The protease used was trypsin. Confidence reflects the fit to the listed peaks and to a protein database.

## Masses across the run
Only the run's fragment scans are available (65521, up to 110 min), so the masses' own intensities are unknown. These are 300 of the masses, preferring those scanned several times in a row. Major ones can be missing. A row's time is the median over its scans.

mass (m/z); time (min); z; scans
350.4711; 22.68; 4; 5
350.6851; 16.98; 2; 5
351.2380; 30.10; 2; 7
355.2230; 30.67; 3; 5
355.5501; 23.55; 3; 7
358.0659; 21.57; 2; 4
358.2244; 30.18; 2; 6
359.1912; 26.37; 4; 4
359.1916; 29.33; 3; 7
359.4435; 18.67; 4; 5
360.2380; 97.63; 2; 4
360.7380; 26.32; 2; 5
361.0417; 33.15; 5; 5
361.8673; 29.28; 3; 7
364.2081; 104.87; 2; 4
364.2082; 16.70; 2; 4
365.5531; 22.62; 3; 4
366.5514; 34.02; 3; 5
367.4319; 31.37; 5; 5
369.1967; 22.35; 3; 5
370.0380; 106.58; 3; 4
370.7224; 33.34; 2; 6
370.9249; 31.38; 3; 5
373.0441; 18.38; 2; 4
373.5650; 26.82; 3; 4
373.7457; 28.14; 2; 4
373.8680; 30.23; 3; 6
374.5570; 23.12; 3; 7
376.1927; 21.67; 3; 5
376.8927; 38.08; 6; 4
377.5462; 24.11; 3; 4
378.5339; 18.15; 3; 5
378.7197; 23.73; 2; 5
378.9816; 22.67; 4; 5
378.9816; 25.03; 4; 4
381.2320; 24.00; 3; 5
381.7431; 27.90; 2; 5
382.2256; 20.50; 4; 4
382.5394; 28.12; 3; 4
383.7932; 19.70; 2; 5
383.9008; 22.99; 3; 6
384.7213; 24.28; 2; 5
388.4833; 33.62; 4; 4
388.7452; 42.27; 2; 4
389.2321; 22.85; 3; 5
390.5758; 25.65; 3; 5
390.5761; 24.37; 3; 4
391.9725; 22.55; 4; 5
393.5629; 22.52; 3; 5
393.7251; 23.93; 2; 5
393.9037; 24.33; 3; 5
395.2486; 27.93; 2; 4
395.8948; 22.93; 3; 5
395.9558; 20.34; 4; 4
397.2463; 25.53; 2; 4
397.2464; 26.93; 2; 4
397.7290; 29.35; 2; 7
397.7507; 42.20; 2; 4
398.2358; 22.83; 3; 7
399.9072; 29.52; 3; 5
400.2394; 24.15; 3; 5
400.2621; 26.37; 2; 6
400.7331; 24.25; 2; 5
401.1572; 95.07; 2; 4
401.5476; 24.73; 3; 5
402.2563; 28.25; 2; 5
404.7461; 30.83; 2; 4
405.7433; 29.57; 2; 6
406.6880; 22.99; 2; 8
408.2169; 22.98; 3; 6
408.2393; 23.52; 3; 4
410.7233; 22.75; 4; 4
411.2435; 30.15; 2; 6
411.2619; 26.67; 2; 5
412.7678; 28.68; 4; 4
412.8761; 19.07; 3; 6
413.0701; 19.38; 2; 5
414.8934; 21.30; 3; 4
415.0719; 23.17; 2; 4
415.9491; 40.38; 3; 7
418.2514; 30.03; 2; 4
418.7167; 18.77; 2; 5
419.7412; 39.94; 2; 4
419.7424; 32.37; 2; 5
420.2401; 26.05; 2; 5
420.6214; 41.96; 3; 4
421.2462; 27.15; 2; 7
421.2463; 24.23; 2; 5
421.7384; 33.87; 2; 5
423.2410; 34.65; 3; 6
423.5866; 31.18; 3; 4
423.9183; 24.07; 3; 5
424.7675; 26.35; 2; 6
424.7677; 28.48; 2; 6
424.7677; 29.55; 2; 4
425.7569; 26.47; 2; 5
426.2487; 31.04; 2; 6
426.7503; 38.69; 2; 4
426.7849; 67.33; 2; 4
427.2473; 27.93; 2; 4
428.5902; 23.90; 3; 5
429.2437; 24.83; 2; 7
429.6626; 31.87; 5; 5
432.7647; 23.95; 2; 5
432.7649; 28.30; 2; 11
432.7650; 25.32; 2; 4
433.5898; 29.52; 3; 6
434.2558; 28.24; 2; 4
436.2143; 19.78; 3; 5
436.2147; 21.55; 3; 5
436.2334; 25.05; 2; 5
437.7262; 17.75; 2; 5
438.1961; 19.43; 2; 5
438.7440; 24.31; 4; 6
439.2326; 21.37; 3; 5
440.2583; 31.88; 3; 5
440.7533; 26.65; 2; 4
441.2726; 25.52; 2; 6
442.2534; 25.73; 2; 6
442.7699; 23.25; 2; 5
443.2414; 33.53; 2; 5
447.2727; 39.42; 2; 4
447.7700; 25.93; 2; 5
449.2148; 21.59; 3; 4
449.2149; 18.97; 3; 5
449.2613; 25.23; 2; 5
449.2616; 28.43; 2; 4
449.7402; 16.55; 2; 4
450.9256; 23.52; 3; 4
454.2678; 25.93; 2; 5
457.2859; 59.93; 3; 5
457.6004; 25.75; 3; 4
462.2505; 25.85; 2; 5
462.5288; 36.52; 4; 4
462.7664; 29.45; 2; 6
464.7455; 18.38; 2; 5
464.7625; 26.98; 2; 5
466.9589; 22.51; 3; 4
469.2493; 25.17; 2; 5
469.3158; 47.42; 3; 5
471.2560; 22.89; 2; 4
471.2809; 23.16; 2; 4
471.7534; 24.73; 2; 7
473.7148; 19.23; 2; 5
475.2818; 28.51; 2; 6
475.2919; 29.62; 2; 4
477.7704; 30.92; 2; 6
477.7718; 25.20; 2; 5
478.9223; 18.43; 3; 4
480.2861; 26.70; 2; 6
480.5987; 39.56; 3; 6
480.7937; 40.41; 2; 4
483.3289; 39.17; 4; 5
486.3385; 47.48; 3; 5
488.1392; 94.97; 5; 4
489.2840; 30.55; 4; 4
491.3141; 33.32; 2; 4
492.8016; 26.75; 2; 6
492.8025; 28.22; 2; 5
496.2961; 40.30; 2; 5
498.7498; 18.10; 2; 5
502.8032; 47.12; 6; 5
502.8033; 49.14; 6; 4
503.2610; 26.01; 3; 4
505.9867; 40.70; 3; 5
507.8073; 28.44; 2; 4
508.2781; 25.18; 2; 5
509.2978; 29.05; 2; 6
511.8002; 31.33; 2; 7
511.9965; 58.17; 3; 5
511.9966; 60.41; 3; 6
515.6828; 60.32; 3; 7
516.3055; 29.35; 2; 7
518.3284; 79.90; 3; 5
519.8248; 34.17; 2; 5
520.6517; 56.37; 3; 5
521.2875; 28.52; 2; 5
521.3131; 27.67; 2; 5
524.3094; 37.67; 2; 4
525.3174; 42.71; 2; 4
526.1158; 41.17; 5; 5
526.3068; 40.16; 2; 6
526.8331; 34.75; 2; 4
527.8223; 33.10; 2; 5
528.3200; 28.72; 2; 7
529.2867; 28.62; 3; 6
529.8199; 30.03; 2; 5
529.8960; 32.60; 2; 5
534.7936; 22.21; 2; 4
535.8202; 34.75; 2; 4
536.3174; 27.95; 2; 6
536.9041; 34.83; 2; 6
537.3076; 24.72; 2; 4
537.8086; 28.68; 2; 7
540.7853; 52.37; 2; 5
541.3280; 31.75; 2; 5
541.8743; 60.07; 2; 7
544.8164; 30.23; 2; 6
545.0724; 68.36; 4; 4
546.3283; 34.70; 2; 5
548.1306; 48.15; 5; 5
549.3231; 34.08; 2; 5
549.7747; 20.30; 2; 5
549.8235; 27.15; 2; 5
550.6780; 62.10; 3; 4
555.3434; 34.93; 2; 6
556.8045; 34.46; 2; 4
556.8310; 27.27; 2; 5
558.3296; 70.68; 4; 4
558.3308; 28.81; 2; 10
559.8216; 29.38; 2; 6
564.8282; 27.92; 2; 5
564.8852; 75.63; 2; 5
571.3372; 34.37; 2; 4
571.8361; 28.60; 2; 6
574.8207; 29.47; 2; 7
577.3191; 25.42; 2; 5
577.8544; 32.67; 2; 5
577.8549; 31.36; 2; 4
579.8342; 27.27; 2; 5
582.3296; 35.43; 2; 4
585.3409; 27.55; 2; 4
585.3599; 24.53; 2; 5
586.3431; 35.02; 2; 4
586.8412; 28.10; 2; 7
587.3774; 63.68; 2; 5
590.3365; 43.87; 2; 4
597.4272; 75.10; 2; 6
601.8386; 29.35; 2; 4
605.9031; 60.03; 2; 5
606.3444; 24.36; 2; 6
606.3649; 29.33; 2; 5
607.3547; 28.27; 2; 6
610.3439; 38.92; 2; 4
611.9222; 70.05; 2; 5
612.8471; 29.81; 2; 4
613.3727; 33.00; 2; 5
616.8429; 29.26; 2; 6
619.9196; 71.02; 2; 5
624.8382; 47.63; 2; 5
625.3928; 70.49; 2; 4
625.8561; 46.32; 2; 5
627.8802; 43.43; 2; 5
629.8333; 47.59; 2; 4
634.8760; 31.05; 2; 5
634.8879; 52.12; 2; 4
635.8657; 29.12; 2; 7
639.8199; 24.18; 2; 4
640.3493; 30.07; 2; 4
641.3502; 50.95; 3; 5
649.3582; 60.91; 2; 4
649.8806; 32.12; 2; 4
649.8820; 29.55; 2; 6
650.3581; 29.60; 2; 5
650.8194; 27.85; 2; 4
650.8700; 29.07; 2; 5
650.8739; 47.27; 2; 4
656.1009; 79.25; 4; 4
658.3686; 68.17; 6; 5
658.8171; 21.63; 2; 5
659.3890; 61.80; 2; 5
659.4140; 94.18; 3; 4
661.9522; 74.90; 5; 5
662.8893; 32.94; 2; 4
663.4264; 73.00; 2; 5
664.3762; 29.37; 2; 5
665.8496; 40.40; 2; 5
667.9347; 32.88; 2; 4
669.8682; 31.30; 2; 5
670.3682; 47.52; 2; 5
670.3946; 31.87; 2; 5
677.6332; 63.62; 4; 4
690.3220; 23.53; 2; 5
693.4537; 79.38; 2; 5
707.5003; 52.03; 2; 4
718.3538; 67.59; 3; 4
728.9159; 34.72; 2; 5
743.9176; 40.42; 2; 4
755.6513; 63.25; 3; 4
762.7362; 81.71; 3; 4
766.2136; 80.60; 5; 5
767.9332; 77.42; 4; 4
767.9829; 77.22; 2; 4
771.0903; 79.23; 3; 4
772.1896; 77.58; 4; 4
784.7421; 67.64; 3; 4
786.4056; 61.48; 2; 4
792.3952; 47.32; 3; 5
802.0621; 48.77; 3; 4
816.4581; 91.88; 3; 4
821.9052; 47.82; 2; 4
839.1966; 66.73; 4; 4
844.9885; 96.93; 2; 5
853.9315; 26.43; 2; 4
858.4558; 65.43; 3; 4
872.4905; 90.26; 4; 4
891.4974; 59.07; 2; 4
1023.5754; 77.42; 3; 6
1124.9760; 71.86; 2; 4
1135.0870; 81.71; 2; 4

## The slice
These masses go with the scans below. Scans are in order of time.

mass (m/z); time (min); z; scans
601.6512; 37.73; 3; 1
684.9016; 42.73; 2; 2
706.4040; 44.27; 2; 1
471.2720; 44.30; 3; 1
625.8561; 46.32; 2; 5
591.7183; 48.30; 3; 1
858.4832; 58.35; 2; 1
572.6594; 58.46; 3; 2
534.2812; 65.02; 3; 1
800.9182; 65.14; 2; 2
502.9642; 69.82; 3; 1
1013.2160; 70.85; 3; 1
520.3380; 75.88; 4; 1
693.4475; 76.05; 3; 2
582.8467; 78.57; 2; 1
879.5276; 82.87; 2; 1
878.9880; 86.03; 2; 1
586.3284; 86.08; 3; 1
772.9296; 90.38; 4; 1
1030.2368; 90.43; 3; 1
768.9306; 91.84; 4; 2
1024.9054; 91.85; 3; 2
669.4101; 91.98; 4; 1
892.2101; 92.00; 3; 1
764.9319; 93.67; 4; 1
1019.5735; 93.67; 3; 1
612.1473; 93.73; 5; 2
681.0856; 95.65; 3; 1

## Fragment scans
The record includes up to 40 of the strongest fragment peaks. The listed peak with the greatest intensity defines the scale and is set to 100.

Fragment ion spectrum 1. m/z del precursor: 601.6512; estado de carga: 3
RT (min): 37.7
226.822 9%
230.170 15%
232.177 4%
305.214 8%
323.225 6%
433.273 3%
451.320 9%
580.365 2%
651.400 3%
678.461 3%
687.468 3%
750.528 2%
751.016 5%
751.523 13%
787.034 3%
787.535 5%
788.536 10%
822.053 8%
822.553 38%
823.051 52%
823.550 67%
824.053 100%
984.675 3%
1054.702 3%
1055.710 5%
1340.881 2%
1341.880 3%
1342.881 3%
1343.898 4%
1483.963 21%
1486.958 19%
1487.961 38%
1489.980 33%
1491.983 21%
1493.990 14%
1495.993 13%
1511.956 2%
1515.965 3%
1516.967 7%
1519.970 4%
Possible sequences:
* (tmtpro)-QM(ox)QMNAQAEK(tmtpro): tentative, 45%
* (tmtpro)-QMQM(ox)NAQAEK(tmtpro): tentative, 40%
Assignments, assuming the first:
305.21,tag ion
433.27,b1
451.32,y1
580.37,y2
651.40,y3

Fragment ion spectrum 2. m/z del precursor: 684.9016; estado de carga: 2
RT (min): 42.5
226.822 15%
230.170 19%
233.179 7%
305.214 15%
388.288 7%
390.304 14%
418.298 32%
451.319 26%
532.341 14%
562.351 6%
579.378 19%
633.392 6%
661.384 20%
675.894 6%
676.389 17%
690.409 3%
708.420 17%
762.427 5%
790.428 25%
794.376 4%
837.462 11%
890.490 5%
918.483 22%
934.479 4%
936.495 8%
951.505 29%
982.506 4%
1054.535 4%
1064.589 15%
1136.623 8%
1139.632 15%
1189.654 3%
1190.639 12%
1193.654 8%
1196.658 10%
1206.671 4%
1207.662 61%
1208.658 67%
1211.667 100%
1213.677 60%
Possible sequences:
* (tmtpro)-LNEEAGK(tmtpro): speculative, 35%
Assignments:
305.21,tag ion
390.30,a1
418.30,b1
451.32,y1
532.34,b2
562.35,y3-NH3
579.38,y3
633.39,a3
661.38,b3
675.89,prec-H2O²⁺
676.39,prec-NH3²⁺
690.41,y4-H2O
708.42,y4
762.43,a4
790.43,b4
837.46,y5
890.49,a6
918.48,b6
934.48,y6-NH3
951.51,y6

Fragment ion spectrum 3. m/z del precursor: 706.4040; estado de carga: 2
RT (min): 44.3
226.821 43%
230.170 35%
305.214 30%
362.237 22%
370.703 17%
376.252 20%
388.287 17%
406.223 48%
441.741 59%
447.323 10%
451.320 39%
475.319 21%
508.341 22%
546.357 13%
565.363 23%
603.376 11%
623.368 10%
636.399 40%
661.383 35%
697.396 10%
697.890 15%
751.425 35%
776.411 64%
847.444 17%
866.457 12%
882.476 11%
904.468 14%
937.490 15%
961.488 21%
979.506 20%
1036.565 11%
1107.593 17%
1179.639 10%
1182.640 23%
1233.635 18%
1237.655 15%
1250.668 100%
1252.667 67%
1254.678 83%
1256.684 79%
Possible sequences:
* (tmtpro)-GLADDANK(tmtpro): firm, 99%
Assignments:
305.21,tag ion
362.24,b1
447.32,a2
451.32,y1
475.32,b2
546.36,b3
565.36,y2
636.40,y3
661.38,b4
697.40,prec-H2O²⁺
697.89,prec-NH3²⁺
751.43,y4
776.41,b5
847.44,b6
866.46,y5
937.49,y6
961.49,b7

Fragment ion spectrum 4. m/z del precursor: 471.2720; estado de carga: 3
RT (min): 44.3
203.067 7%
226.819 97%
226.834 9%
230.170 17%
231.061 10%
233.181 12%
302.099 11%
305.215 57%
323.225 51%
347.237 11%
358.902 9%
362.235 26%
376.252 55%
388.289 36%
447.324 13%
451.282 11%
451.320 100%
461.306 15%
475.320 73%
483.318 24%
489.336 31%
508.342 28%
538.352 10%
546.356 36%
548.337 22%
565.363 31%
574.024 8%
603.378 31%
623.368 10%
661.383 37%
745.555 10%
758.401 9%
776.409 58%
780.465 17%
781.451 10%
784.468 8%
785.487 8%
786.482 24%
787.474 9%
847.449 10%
The same neutral mass as scan 3, at another charge and at about the same time. Recurring here: scan 3's b1, b2, b3, b4, b5, b6, y1 and y2.
Possible sequences:
* (tmtpro)-GLADDANK(tmtpro): firm, 99%
Assignments:
302.10,int ADD
305.22,tag ion
362.24,b1
447.32,a2
451.32,y1
475.32,b2
546.36,b3
548.34,y2-NH3
565.36,y2
661.38,b4
758.40,b5-H2O
776.41,b5
847.45,b6

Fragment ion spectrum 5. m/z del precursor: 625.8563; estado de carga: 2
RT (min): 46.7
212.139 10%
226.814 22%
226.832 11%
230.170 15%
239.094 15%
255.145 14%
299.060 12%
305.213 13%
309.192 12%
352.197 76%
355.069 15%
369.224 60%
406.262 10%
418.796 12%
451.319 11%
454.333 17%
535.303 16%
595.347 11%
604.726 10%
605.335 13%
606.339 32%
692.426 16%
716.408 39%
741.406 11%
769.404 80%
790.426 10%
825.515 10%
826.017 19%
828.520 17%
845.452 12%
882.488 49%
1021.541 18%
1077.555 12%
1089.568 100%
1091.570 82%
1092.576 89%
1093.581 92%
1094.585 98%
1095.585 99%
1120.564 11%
Possible sequences:
* (tmtpro)-TEAYIPPR: firm, 99%
Assignments:
255.15,y2-NH3
305.21,tag ion
352.20,y3-NH3
369.22,y3
406.26,b1
535.30,b2
606.34,b3
716.41,y6
741.41,a4
769.40,b4
845.45,y7
882.49,b5

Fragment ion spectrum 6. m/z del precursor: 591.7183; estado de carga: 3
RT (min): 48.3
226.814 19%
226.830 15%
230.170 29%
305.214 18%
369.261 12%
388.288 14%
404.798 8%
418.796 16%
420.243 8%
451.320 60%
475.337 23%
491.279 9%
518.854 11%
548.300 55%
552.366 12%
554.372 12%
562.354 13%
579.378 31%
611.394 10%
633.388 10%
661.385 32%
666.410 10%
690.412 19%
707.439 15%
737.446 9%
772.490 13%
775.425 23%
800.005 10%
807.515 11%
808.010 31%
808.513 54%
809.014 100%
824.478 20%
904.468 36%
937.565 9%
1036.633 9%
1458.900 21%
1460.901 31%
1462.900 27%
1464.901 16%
Possible sequences:
* (tmtpro)-K(tmtpro)VLSANTK(tmtpro): firm, 99%
Assignments:
305.21,tag ion
369.26,b1²⁺
418.80,b2²⁺
451.32,y1
475.34,b3²⁺
518.85,b4²⁺
552.37,y2
554.37,b5²⁺
611.39,b6²⁺
666.41,y3
737.45,y4
824.48,y5
937.57,y6
1036.63,y7
Likely co-fragmented peptide: (tmtpro)-DAGLNEYQQK(tmtpro) [z=3] - b2 491.28, b3 548.30, y2 579.38, b4 661.39, y3 707.44, b5 775.43, b6 904.47

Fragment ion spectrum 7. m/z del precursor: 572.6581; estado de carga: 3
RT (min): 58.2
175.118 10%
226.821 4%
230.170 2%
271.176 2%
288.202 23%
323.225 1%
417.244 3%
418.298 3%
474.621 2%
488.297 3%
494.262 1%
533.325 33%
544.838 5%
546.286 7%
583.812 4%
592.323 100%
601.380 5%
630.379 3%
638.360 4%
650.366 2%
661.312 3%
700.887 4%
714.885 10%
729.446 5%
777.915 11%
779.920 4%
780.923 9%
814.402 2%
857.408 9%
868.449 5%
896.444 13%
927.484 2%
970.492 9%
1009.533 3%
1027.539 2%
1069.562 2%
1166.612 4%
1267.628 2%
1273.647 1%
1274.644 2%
Possible sequences:
* (tmtpro)-LDPVIGRDEEIR: firm, 99%
Assignments:
175.12,y1
271.18,y2-NH3
288.20,y2
417.24,y3
418.30,b1
494.26,y8²⁺
533.33,b2
546.29,y4
583.81,y10-NH3²⁺
592.32,y10²⁺
630.38,b3
638.36,int PVIGRD
650.37,b9²⁺
661.31,y5
714.89,b10²⁺
729.45,b4
857.41,y7-NH3
970.49,y8-NH3
1069.56,y9-NH3
1166.61,y10-NH3

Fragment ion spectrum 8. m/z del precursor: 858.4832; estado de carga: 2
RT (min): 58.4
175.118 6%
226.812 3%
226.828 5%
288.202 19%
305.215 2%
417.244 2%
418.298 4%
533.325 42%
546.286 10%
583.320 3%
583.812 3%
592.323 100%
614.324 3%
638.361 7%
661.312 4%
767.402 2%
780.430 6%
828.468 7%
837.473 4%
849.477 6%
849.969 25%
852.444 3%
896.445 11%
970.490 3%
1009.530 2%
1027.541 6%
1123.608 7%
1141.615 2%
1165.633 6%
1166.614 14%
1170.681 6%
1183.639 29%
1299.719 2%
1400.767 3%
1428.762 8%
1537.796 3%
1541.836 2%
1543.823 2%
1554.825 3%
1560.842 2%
Same neutral mass as scan 7, at another charge and at about the same time. Recurring here: scan 7's b1, b2, y1, y2, y3, y4, y5 and y10²⁺.
Possible sequences:
* (tmtpro)-LDPVIGRDEEIR: firm, 99%
Assignments:
175.12,y1
288.20,y2
305.22,tag ion
417.24,y3
418.30,b1
533.33,b2
546.29,y4
583.32,y10-H2O²⁺
583.81,y10-NH3²⁺
592.32,y10²⁺
638.36,int PVIGRD
661.31,y5
849.48,prec-H2O²⁺
849.97,prec-NH3²⁺
970.49,y8-NH3
1165.63,y10-H2O
1166.61,y10-NH3
1170.68,b8
1183.64,y10
1299.72,b9
1400.77,a10
1428.76,b10
1541.84,b11

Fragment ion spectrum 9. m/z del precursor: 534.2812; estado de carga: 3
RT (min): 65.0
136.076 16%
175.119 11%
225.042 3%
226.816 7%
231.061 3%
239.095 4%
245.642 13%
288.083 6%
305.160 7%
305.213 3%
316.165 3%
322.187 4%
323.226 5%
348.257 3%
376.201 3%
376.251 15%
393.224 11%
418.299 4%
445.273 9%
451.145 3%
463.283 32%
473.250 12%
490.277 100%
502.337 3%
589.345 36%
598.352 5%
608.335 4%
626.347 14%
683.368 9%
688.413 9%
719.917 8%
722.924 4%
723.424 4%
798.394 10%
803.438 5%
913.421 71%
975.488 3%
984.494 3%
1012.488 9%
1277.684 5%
Possible sequences:
* (tmtpro)-ASYGDDVVPAFR: firm, 99%
Assignments:
136.08,Y immonium
175.12,y1
231.06,int DD
245.64,y4²⁺
288.08,int GDD
305.16,y2-NH3
305.21,tag ion
316.17,int PAF
322.19,y2
348.26,a1
376.20,y3-NH3
376.25,b1
393.22,y3
445.27,b2-H2O
451.15,int YGDD
463.28,b2
473.25,y4-NH3
490.28,y4
589.35,y5
598.35,a3
608.34,b3-H2O
626.35,b3
683.37,b4
688.41,y6
798.39,b5
803.44,y7
913.42,b6
975.49,y9
984.49,a7
1012.49,b7

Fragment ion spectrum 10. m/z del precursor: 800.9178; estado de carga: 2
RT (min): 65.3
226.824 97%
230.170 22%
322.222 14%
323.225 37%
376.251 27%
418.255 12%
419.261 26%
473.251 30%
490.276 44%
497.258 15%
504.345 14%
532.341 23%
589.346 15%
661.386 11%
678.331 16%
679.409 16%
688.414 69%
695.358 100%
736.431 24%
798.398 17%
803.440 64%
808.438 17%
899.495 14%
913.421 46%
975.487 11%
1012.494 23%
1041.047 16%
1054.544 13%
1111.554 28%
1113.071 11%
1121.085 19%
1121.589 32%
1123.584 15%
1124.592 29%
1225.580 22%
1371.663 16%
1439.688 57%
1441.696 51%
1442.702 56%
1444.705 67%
The same neutral mass as scan 9, in a different charge state and at about the same time. The peaks in common include that scan's b5, b6, b7, y4, y5, y6, y7 and y9.
Possible sequences:
* (tmtpro)-ASYGDDVVPAFR: firm, 99%
Assignments:
376.25,b1
473.25,y4-NH3
490.28,y4
589.35,y5
688.41,y6
798.40,b5
803.44,y7
913.42,b6
975.49,y9
1012.49,b7
1111.55,b8
1225.58,y11

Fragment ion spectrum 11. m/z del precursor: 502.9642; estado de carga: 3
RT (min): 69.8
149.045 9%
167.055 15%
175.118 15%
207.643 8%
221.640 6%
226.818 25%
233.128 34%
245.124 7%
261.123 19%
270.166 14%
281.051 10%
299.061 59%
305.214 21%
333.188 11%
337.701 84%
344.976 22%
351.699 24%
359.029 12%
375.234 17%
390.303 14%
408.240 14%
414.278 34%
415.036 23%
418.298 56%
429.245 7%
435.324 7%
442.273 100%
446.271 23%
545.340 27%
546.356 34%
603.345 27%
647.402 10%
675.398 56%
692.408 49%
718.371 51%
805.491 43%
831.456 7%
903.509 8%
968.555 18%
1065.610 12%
Possible sequences:
* (tmtpro)-HPYLFVIGTR: firm, 99%
Assignments:
175.12,y1
221.64,b1²⁺
233.13,int PY-CO
261.12,int PY
270.17,b2²⁺
305.21,tag ion
333.19,y3
337.70,y6-H2O²⁺
351.70,b3²⁺
408.24,b4²⁺
414.28,a1
429.25,y4-NH3
442.27,b1
446.27,y4
545.34,y5
692.41,y6
805.49,y7
968.56,y8
1065.61,y9
Likely co-fragmented peptide: (tmtpro)-IQEIDVELSR [z=3] - y3 375.23, b2 546.36, y5 603.35, b3 675.40, y6 718.37, y7 831.46, b5 903.51

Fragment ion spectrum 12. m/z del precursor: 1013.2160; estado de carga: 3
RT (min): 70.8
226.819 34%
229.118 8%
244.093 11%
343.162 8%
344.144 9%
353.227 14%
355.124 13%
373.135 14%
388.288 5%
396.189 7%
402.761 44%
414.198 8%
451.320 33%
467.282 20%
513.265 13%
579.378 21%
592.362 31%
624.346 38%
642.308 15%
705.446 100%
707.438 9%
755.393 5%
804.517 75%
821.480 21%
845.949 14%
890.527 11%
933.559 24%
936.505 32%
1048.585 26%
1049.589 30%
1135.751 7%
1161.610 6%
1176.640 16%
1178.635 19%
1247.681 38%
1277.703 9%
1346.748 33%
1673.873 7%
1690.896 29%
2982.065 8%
Possible sequences:
* (tmtpro)-SSLLVEDQAVPTGSAVEIDNQQK(tmtpro) isolated at M+1: firm, 99%
Assignments:
229.12,int VE
244.09,int DQ
343.16,int IDN
344.14,int VED
355.12,int EDQ-H2O
373.14,int EDQ
414.20,int DQAV
451.32,y1
513.27,int PTGSAV
579.38,y2
592.36,b3
705.45,b4
707.44,y3
804.52,b5
821.48,y4
845.95,y13²⁺
933.56,b6
936.51,y5
1048.59,b7
1049.59,y6
1161.61,y7-NH3
1176.64,b8
1178.64,y7
1247.68,b9
1277.70,y8
1346.75,b10
1673.87,y13-NH3
1690.90,y13

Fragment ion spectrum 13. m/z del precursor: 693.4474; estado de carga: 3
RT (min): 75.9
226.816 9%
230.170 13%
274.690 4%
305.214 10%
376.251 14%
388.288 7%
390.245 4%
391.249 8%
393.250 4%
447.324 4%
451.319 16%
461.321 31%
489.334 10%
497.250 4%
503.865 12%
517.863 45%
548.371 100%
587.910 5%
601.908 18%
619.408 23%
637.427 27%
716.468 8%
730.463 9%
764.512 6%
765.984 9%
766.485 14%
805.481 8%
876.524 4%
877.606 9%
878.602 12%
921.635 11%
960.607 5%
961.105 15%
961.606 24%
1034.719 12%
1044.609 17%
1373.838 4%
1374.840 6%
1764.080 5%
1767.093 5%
Possible sequences:
* (tmtpro)-AIK(tmtpro)IPAAWAPK(tmtpro): firm, 99%
Assignments:
274.69,y2²⁺
305.21,tag ion
376.25,b1
451.32,y1
461.32,b3²⁺
489.33,b2
497.25,int PAAWA
517.86,b4²⁺
548.37,y2
601.91,b6²⁺
619.41,y3
637.43,b7²⁺
730.46,b8²⁺
765.98,b9²⁺
766.49,b9²⁺ M+1
805.48,y4
876.52,y5
921.64,b3
1034.72,b4
1044.61,y7

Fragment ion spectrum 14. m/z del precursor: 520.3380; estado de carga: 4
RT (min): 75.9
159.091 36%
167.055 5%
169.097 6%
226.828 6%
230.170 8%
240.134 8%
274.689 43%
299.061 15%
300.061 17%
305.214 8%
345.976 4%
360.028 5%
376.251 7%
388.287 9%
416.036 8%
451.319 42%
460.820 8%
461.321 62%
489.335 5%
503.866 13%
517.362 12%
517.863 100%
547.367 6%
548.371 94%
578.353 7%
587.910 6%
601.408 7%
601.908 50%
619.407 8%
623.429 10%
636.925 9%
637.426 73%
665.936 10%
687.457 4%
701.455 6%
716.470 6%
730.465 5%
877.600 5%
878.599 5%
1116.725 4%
Same neutral mass as scan 13, in a different charge state and at about the same time. Shared peaks include scan 13's b4²⁺, b6²⁺, b7²⁺, b8²⁺, y1, y2, y2²⁺ and y3.
Possible sequences:
* (tmtpro)-AIK(tmtpro)IPAAWAPK(tmtpro): firm, 99%
Assignments:
159.09,W immonium
169.10,int PA
240.13,int PAA
274.69,y2²⁺
305.21,tag ion
376.25,b1
451.32,y1
461.32,b3²⁺
489.34,b2
517.86,b4²⁺
548.37,y2
601.91,b6²⁺
619.41,y3
637.43,b7²⁺
730.47,b8²⁺

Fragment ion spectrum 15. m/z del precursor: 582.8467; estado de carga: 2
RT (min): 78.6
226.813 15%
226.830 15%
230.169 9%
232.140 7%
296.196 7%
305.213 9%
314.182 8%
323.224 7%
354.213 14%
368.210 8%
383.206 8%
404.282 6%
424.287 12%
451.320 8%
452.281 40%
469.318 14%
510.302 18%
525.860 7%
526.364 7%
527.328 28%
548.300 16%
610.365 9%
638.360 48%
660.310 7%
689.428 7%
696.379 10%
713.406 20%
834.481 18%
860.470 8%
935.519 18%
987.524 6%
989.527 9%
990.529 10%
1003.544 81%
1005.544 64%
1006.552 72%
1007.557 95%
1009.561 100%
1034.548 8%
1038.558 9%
Possible sequences:
* (tmtpro)-FWPVVGR: firm, 98%
Assignments:
232.14,y2
296.20,int PVV
305.21,tag ion
314.18,y3-NH3
383.21,int WPV
424.29,a1
452.28,b1
510.30,y5-NH3
527.33,y5
610.37,a2
638.36,b2
696.38,y6-NH3
713.41,y6
834.48,b4

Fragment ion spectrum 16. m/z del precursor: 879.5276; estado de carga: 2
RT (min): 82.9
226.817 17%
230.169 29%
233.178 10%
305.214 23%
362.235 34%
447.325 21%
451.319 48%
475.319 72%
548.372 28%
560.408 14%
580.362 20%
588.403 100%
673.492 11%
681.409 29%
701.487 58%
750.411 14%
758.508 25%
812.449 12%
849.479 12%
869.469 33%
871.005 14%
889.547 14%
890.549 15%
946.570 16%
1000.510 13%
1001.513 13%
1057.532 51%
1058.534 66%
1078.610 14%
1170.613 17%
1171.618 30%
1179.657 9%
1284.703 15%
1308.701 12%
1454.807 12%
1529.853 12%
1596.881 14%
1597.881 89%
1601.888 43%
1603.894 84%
Possible sequences:
* (tmtpro)-TNMVVFLTPK(tmtpro): good, 90%
Assignments:
305.21,tag ion
451.32,y1
548.37,y2
750.41,b4
849.48,b5
871.01,prec-NH3²⁺

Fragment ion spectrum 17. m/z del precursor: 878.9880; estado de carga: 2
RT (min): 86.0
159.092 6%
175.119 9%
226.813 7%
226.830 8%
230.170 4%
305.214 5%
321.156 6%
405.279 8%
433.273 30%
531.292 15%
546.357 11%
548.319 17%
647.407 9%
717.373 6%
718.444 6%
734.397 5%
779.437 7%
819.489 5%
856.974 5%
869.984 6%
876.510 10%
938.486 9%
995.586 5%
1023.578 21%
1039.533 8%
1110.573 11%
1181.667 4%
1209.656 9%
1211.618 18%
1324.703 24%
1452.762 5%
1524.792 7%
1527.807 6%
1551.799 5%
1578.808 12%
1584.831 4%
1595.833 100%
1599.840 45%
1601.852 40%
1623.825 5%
Possible sequences:
* (tmtpro)-QLTATGFWPLYR: firm, 99%
Assignments:
159.09,W immonium
175.12,y1
305.21,tag ion
321.16,y2-NH3
405.28,a1
433.27,b1
531.29,y4-NH3
546.36,b2
548.32,y4
647.41,b3
717.37,y5-NH3
718.44,b4
734.40,y5
819.49,b5
869.98,prec-H2O²⁺
876.51,b6
938.49,y7
995.59,a7
1023.58,b7
1039.53,y8
1110.57,y9
1181.67,a8
1209.66,b8
1211.62,y10
1324.70,y11

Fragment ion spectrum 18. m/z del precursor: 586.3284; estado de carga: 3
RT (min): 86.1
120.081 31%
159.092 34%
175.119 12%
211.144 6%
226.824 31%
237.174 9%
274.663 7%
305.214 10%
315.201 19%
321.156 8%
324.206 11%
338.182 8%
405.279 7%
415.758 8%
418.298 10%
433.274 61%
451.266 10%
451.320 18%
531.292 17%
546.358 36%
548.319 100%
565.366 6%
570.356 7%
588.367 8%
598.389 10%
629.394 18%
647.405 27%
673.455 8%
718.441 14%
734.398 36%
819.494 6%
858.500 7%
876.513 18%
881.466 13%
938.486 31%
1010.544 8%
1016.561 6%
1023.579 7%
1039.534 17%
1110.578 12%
Same neutral mass as scan 17, in a different charge state and at about the same time. Shared peaks include that scan's b6, b7, y1, y4, y5, y7, y8 and y9.
Possible sequences:
* (tmtpro)-QLTATGFWPLYR: firm, 99%
Assignments:
120.08,F immonium
159.09,W immonium
175.12,y1
211.14,int PL
274.66,y4²⁺
305.21,tag ion
321.16,y2-NH3
338.18,y2
405.28,a1
433.27,b1
451.27,y3
531.29,y4-NH3
546.36,b2
548.32,y4
629.39,b3-H2O
647.41,b3
718.44,b4
734.40,y5
819.49,b5
858.50,b6-H2O
876.51,b6
881.47,y6
938.49,y7
1023.58,b7
1039.53,y8
1110.58,y9

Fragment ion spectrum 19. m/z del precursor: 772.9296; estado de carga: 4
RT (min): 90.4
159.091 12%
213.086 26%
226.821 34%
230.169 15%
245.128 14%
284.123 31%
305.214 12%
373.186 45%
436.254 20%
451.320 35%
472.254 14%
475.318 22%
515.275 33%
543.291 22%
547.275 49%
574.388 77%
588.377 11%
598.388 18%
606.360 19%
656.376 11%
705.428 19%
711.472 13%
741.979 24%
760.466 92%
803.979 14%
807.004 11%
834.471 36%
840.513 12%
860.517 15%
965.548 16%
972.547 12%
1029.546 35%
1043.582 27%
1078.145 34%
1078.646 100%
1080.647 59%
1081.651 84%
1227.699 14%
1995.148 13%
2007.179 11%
Possible sequences:
* (tmtpro)-GIVWPDAIAPFQVAILPM(ox)NM(ox)HK(tmtpro): good, 90%
Assignments:
159.09,W immonium
284.12,int PDA
305.21,tag ion
373.19,int PFQ
451.32,y1
472.25,int PFQV
475.32,b2
515.28,y6-CH4SO²⁺
543.29,int PFQVA
547.28,y6²⁺
574.39,b3
588.38,y2
656.38,int PFQVAI
760.47,b4
972.55,b6
1029.55,y6-CH4SO
1043.58,b7
1227.70,b9
Likely co-fragmented peptide: (tmtpro)-MGLVEPLK(tmtpro)ELFK(tmtpro) [z=3] - y2 598.39, b3 606.36, b4 705.43, y3 711.47, b5 834.47, y4 840.51

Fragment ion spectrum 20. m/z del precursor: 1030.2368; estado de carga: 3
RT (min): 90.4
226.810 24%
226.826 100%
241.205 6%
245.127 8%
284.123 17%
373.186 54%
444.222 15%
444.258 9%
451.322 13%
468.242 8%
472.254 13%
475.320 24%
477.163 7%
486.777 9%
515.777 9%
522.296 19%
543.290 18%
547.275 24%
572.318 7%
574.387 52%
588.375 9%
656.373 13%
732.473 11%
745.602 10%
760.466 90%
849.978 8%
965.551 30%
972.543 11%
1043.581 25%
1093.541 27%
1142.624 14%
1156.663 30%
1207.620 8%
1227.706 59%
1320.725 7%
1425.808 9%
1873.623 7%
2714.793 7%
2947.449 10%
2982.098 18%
Same neutral mass as scan 19, at another charge and at about the same time. Shared peaks include scan 19's b3, b4, b6, b7, b9, y1, y2 and y6²⁺.
Possible sequences:
* (tmtpro)-GIVWPDAIAPFQVAILPM(ox)NM(ox)HK(tmtpro): good, 90%
Assignments:
245.13,int PF
284.12,int PDA
373.19,int PFQ
444.22,int APFQ
451.32,y1
468.24,int PDAIA
472.25,int PFQV
475.32,b2
543.29,int PFQVA
547.28,y6²⁺
574.39,b3
588.38,y2
656.37,int PFQVAI
732.47,a4
760.47,b4
972.54,b6
1043.58,b7
1093.54,y6
1142.62,y7-CH4SO
1156.66,b8
1227.71,b9
1425.81,y10-CH4SO

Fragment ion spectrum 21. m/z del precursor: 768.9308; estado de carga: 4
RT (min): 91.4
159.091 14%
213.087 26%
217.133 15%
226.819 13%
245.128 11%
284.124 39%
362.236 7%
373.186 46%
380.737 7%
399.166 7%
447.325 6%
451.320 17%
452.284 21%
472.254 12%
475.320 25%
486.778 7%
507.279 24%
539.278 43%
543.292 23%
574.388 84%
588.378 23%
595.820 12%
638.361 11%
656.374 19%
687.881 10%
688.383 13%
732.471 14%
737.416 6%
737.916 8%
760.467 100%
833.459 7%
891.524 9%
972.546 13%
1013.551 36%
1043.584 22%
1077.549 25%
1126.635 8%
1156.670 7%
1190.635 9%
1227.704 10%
Compared with scan 20, this peptide measures about 15.99 Da lighter. The peaks in common include that scan's b3, b4, b6, b7, b8, b9, y1 and y2. Shifted by that mass, divided by the ion's charge: scan 20's y6 to 1077.55, y6²⁺ to 539.28.
Possible sequences:
* (tmtpro)-GIVWPDAIAPFQVAILPM(ox)NMHK(tmtpro): good, 85%
* (tmtpro)-GIVWPDAIAPFQVAILPMNM(ox)HK(tmtpro): speculative, 10%
Assignments, assuming the first:
159.09,W immonium
213.09,int PD
217.13,int PF-CO
245.13,int PF
284.12,int PDA
362.24,b1
373.19,int PFQ
399.17,int WPD
447.33,a2
451.32,y1
472.25,int PFQV
475.32,b2
507.28,y6-CH4SO²⁺
539.28,y6²⁺
543.29,int PFQVA
574.39,b3
588.38,y2
595.82,y7²⁺
656.37,int PFQVAI
687.88,y9²⁺
688.38,y9²⁺ M+1
732.47,a4
737.42,y10²⁺
737.92,y10²⁺ M+1
760.47,b4
833.46,y4
972.55,b6
1013.55,y6-CH4SO
1043.58,b7
1077.55,y6
1126.64,y7-CH4SO
1156.67,b8
1190.64,y7
1227.70,b9

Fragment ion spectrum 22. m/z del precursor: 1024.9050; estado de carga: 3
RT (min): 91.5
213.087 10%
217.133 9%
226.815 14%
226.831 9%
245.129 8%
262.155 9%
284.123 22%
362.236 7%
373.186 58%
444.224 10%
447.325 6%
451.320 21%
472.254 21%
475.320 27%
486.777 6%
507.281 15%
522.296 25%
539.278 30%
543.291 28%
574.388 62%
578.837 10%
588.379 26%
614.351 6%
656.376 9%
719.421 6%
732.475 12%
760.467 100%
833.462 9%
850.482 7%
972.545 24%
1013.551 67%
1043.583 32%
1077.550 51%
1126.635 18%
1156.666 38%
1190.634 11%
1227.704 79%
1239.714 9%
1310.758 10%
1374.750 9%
Same neutral mass as scan 21, at another charge and at about the same time. Recurring here: that scan's b8, b9, y1, y2, y4, y6, y6²⁺ and y7.
Possible sequences:
* (tmtpro)-GIVWPDAIAPFQVAILPM(ox)NMHK(tmtpro): firm, 98%
Assignments:
213.09,int PD
217.13,int PF-CO
245.13,int PF
284.12,int PDA
362.24,b1
373.19,int PFQ
444.22,int APFQ
447.33,a2
451.32,y1
472.25,int PFQV
475.32,b2
507.28,y6-CH4SO²⁺
539.28,y6²⁺
543.29,int PFQVA
574.39,b3
588.38,y2
656.38,int PFQVAI
719.42,y3
732.48,a4
760.47,b4
833.46,y4
972.55,b6
1013.55,y6-CH4SO
1043.58,b7
1077.55,y6
1126.64,y7-CH4SO
1156.67,b8
1190.63,y7
1227.70,b9
1239.71,y8-CH4SO
1310.76,y9-CH4SO
1374.75,y9

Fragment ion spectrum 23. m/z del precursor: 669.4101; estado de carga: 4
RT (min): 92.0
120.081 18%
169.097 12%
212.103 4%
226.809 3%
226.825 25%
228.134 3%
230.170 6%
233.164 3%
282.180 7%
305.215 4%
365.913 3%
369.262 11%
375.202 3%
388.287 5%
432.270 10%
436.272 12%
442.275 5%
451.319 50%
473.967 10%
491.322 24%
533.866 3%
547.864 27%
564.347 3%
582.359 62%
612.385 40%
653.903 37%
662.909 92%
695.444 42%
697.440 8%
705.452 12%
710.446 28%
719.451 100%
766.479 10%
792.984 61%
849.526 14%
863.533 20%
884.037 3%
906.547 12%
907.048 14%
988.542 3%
Possible sequences:
* (tmtpro)-K(tmtpro)PFIETLFLNPALMK(tmtpro): firm, 99%
Assignments:
120.08,F immonium
169.10,int PA
212.10,int NP
228.13,int LN
282.18,int PAL
305.22,tag ion
369.26,b1²⁺
375.20,int FLN
432.27,y5²⁺
451.32,y1
491.32,b3²⁺
547.86,b4²⁺
564.35,y2-H2O
582.36,y2
612.39,b5²⁺
653.90,b6-H2O²⁺
662.91,b6²⁺
695.44,y3
710.45,b7-H2O²⁺
719.45,b7²⁺
766.48,y4
792.98,b8²⁺
849.53,b9²⁺
863.53,y5
906.55,b10²⁺
907.05,b10²⁺ M+1

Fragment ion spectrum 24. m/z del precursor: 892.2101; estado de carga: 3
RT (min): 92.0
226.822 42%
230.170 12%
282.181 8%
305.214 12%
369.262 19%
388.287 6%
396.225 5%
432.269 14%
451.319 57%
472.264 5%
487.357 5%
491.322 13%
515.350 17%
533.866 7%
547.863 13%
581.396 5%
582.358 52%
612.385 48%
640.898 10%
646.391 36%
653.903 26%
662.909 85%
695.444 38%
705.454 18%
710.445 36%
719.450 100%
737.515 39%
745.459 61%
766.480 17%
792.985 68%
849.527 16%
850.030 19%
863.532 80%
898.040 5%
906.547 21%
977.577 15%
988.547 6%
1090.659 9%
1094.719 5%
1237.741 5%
Same neutral mass as scan 23, in a different charge state and at about the same time. The peaks in common include scan 23's b9²⁺, b10²⁺, y1, y2, y3, y4, y5 and y5²⁺.
Possible sequences:
* (tmtpro)-K(tmtpro)PFIETLFLNPALMK(tmtpro): firm, 99%
Assignments:
282.18,int PAL
305.21,tag ion
369.26,b1²⁺
396.23,int LNPA
432.27,y5²⁺
451.32,y1
491.32,b3²⁺
547.86,b4²⁺
582.36,y2
612.39,b5²⁺
653.90,b6-H2O²⁺
662.91,b6²⁺
695.44,y3
710.45,b7-H2O²⁺
719.45,b7²⁺
737.52,b1
766.48,y4
792.99,b8²⁺
849.53,b9²⁺
850.03,b9²⁺ M+1
863.53,y5
898.04,b10-NH3²⁺
906.55,b10²⁺
977.58,y6
1090.66,y7
1094.72,b4

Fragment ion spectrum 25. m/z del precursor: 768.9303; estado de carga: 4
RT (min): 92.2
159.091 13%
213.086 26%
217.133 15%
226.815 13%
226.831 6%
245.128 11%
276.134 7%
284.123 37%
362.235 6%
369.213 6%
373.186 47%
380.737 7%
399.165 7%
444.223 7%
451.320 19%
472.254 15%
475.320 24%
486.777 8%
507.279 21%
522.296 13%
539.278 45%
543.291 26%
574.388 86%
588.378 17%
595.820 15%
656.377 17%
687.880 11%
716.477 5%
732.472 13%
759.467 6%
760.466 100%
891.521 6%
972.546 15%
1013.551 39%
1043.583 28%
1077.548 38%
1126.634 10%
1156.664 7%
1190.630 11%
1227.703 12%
The same neutral mass as scan 22, in a different charge state. A modification may sit on another residue here, which would move the fragments between the two sites. Recurring here: scan 22's b7, b8, b9, y1, y2, y6, y6²⁺ and y7.
Possible sequences:
* (tmtpro)-GIVWPDAIAPFQVAILPMNM(ox)HK(tmtpro): fair, 65%
* (tmtpro)-GIVWPDAIAPFQVAILPM(ox)NMHK(tmtpro): speculative, 30%
Assignments, assuming the first:
159.09,W immonium
213.09,int PD
217.13,int PF-CO
245.13,int PF
276.13,int FQ
284.12,int PDA
362.24,b1
373.19,int PFQ
399.17,int WPD
444.22,int APFQ
451.32,y1
472.25,int PFQV
475.32,b2
507.28,y6-CH4SO²⁺
539.28,y6²⁺
543.29,int PFQVA
574.39,b3
588.38,y2
595.82,y7²⁺
656.38,int PFQVAI
687.88,y9²⁺
732.47,a4
760.47,b4
972.55,b6
1013.55,y6-CH4SO
1043.58,b7
1077.55,y6
1126.63,y7-CH4SO
1156.66,b8
1190.63,y7
1227.70,b9

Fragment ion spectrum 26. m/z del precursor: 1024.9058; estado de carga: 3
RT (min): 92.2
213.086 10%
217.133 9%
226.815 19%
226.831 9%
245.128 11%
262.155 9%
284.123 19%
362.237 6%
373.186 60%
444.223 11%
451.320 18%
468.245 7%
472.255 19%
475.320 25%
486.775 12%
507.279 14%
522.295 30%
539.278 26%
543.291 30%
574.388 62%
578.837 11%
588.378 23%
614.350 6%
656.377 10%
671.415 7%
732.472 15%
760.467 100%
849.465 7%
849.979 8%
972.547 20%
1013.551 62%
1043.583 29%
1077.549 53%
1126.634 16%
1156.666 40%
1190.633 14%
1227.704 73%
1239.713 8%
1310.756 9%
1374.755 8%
Same neutral mass as scan 21, in a different charge state. A modification may sit on another residue here, which would move the fragments between the two sites. Shared peaks include that scan's b7, b8, b9, y1, y2, y6, y6²⁺ and y7.
Possible sequences:
* (tmtpro)-GIVWPDAIAPFQVAILPMNM(ox)HK(tmtpro): good, 90%
* (tmtpro)-GIVWPDAIAPFQVAILPM(ox)NMHK(tmtpro): speculative, 10%
Assignments, assuming the first:
213.09,int PD
217.13,int PF-CO
245.13,int PF
284.12,int PDA
362.24,b1
373.19,int PFQ
444.22,int APFQ
451.32,y1
468.25,int PDAIA
472.26,int PFQV
475.32,b2
507.28,y6-CH4SO²⁺
539.28,y6²⁺
543.29,int PFQVA
574.39,b3
588.38,y2
656.38,int PFQVAI
671.42,y3-CH4SO
732.47,a4
760.47,b4
972.55,b6
1013.55,y6-CH4SO
1043.58,b7
1077.55,y6
1126.63,y7-CH4SO
1156.67,b8
1190.63,y7
1227.70,b9
1239.71,y8-CH4SO
1310.76,y9-CH4SO
1374.76,y9

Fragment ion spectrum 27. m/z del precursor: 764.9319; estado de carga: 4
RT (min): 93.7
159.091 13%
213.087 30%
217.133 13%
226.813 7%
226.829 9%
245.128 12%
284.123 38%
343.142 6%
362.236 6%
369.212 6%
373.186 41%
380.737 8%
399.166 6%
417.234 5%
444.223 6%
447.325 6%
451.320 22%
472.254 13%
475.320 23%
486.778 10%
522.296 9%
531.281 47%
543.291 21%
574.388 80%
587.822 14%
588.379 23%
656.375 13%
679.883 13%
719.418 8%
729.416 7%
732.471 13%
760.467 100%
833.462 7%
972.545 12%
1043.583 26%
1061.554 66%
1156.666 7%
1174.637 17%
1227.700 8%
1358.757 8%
Against scan 22, the neutral mass is about 15.99 Da lighter. Shared peaks include that scan's b6, b7, b8, b9, y1, y2, y3 and y4. Shifted by that mass, divided by the ion's charge: that scan's y6 to 1061.55, y6²⁺ to 531.28, y7 to 1174.64, y9 to 1358.76.
Possible sequences:
* (tmtpro)-GIVWPDAIAPFQVAILPMNMHK(tmtpro): firm, 99%
Assignments:
159.09,W immonium
213.09,int PD
217.13,int PF-CO
245.13,int PF
284.12,int PDA
343.14,int PMN
362.24,b1
373.19,int PFQ
399.17,int WPD
417.23,y4²⁺
444.22,int APFQ
447.33,a2
451.32,y1
472.25,int PFQV
475.32,b2
531.28,y6²⁺
543.29,int PFQVA
574.39,b3
587.82,y7²⁺
588.38,y2
656.38,int PFQVAI
679.88,y9²⁺
719.42,y3
729.42,y10²⁺
732.47,a4
760.47,b4
833.46,y4
972.55,b6
1043.58,b7
1061.55,y6
1156.67,b8
1174.64,y7
1227.70,b9
1358.76,y9

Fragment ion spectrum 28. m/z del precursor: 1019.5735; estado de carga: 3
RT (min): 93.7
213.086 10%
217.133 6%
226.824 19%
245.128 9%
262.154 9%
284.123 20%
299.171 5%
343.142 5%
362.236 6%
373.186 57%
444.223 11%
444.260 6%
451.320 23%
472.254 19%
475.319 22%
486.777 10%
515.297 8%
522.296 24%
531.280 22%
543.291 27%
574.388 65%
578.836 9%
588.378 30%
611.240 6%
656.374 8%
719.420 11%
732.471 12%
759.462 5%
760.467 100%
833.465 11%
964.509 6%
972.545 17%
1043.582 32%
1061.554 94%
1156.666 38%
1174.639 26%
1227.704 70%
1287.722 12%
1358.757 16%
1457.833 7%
The same neutral mass as scan 27, at another charge and at about the same time. Recurring here: that scan's y1, y2, y3, y4, y6, y6²⁺, y7 and y9.
Possible sequences:
* (tmtpro)-GIVWPDAIAPFQVAILPMNMHK(tmtpro): firm, 99%
Assignments:
213.09,int PD
217.13,int PF-CO
245.13,int PF
284.12,int PDA
299.17,int QVA
343.14,int PMN
362.24,b1
373.19,int PFQ
444.22,int APFQ
451.32,y1
472.25,int PFQV
475.32,b2
531.28,y6²⁺
543.29,int PFQVA
574.39,b3
588.38,y2
611.24,int PMNMH
656.37,int PFQVAI
719.42,y3
732.47,a4
760.47,b4
833.47,y4
964.51,y5
972.55,b6
1043.58,b7
1061.55,y6
1156.67,b8
1174.64,y7
1227.70,b9
1287.72,y8
1358.76,y9
1457.83,y10

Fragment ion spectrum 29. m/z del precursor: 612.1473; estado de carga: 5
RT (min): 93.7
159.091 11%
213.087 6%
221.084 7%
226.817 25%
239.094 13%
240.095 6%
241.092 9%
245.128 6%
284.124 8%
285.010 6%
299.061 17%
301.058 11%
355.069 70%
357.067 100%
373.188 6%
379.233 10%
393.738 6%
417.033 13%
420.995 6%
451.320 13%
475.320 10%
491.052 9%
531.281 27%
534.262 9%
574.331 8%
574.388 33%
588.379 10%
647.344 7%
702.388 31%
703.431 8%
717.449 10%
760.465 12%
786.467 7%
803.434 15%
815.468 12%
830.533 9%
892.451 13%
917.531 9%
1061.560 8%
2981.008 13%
The same neutral mass as scan 28, in a different charge state and at about the same time. Shared peaks include scan 28's b2, b3, b4, y1, y2, y6 and y6²⁺.
Possible sequences:
* (tmtpro)-GIVWPDAIAPFQVAILPMNMHK(tmtpro): good, 90%
Assignments:
159.09,W immonium
284.12,int PDA
373.19,int PFQ
451.32,y1
475.32,b2
531.28,y6²⁺
574.39,b3
588.38,y2
702.39,y3-NH3
760.47,b4
1061.56,y6
Likely co-fragmented peptide: (tmtpro)-VGLETLLGVLNASSR [z=3] - y5 534.26, y6 647.34, b4 703.43, y8 803.43

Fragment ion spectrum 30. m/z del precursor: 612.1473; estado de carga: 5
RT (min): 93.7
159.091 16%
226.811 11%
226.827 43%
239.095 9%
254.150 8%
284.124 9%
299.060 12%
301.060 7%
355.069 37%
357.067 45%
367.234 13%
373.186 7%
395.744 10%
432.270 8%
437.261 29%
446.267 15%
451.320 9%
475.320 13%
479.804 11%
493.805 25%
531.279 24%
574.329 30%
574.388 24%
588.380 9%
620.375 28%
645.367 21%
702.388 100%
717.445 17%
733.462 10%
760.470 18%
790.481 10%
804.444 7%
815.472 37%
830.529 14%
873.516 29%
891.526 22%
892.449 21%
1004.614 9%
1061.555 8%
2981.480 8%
Same precursor as scan 29 and at about the same time. Recurring here: scan 29's b2, b3, b4, y1, y2, y6 and y6²⁺.
Possible sequences:
* (tmtpro)-GIVWPDAIAPFQVAILPMNMHK(tmtpro): good, 90%
Assignments:
159.09,W immonium
284.12,int PDA
373.19,int PFQ
451.32,y1
475.32,b2
531.28,y6²⁺
574.39,b3
588.38,y2
702.39,y3-NH3
760.47,b4
1061.56,y6

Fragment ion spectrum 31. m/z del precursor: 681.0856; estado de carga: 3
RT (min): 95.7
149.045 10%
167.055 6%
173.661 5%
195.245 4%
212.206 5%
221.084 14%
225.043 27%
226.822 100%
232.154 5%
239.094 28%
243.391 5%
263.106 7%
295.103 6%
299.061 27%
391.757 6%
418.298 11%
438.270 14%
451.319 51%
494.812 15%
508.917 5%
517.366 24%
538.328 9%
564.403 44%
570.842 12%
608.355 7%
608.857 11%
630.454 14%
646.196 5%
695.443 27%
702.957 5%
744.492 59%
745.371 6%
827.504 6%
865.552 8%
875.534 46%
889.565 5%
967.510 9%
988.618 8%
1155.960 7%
Possible sequences:
* (tmtpro)-LVLNMLSTGLMIK(tmtpro): firm, 99%
Assignments:
418.30,b1
451.32,y1
517.37,b2
564.40,y2
630.45,b3
695.44,y3
744.49,b4
865.55,y5
875.53,b5
988.62,b6

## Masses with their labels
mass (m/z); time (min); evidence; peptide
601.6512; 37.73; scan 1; (tmtpro)-QM(ox)QMNAQAEK(tmtpro) (site uncertain)
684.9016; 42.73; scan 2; (tmtpro)-LNEEAGK(tmtpro) (only a guess)
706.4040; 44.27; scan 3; (tmtpro)-GLADDANK(tmtpro)
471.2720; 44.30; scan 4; (tmtpro)-GLADDANK(tmtpro)
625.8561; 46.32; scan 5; (tmtpro)-TEAYIPPR
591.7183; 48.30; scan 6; (tmtpro)-K(tmtpro)VLSANTK(tmtpro)
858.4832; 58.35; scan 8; (tmtpro)-LDPVIGRDEEIR
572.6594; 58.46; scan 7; (tmtpro)-LDPVIGRDEEIR
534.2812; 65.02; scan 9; (tmtpro)-ASYGDDVVPAFR
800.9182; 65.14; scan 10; (tmtpro)-ASYGDDVVPAFR
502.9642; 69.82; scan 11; (tmtpro)-HPYLFVIGTR
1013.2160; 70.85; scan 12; (tmtpro)-SSLLVEDQAVPTGSAVEIDNQQK(tmtpro) isolated at M+1
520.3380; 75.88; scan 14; (tmtpro)-AIK(tmtpro)IPAAWAPK(tmtpro)
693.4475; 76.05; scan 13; (tmtpro)-AIK(tmtpro)IPAAWAPK(tmtpro)
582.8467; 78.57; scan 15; (tmtpro)-FWPVVGR
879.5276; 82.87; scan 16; (tmtpro)-TNMVVFLTPK(tmtpro)
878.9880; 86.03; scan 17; (tmtpro)-QLTATGFWPLYR
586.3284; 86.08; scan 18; (tmtpro)-QLTATGFWPLYR
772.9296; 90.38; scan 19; (tmtpro)-GIVWPDAIAPFQVAILPM(ox)NM(ox)HK(tmtpro)
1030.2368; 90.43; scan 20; (tmtpro)-GIVWPDAIAPFQVAILPM(ox)NM(ox)HK(tmtpro)
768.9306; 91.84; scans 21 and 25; (tmtpro)-GIVWPDAIAPFQVAILPM(ox)NMHK(tmtpro) (site uncertain)
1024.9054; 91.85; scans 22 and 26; (tmtpro)-GIVWPDAIAPFQVAILPM(ox)NMHK(tmtpro)
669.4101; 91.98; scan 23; (tmtpro)-K(tmtpro)PFIETLFLNPALMK(tmtpro)
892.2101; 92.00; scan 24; (tmtpro)-K(tmtpro)PFIETLFLNPALMK(tmtpro)
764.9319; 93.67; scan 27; (tmtpro)-GIVWPDAIAPFQVAILPMNMHK(tmtpro)
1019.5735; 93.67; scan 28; (tmtpro)-GIVWPDAIAPFQVAILPMNMHK(tmtpro)
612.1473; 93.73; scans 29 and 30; (tmtpro)-GIVWPDAIAPFQVAILPMNMHK(tmtpro)
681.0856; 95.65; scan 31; (tmtpro)-LVLNMLSTGLMIK(tmtpro)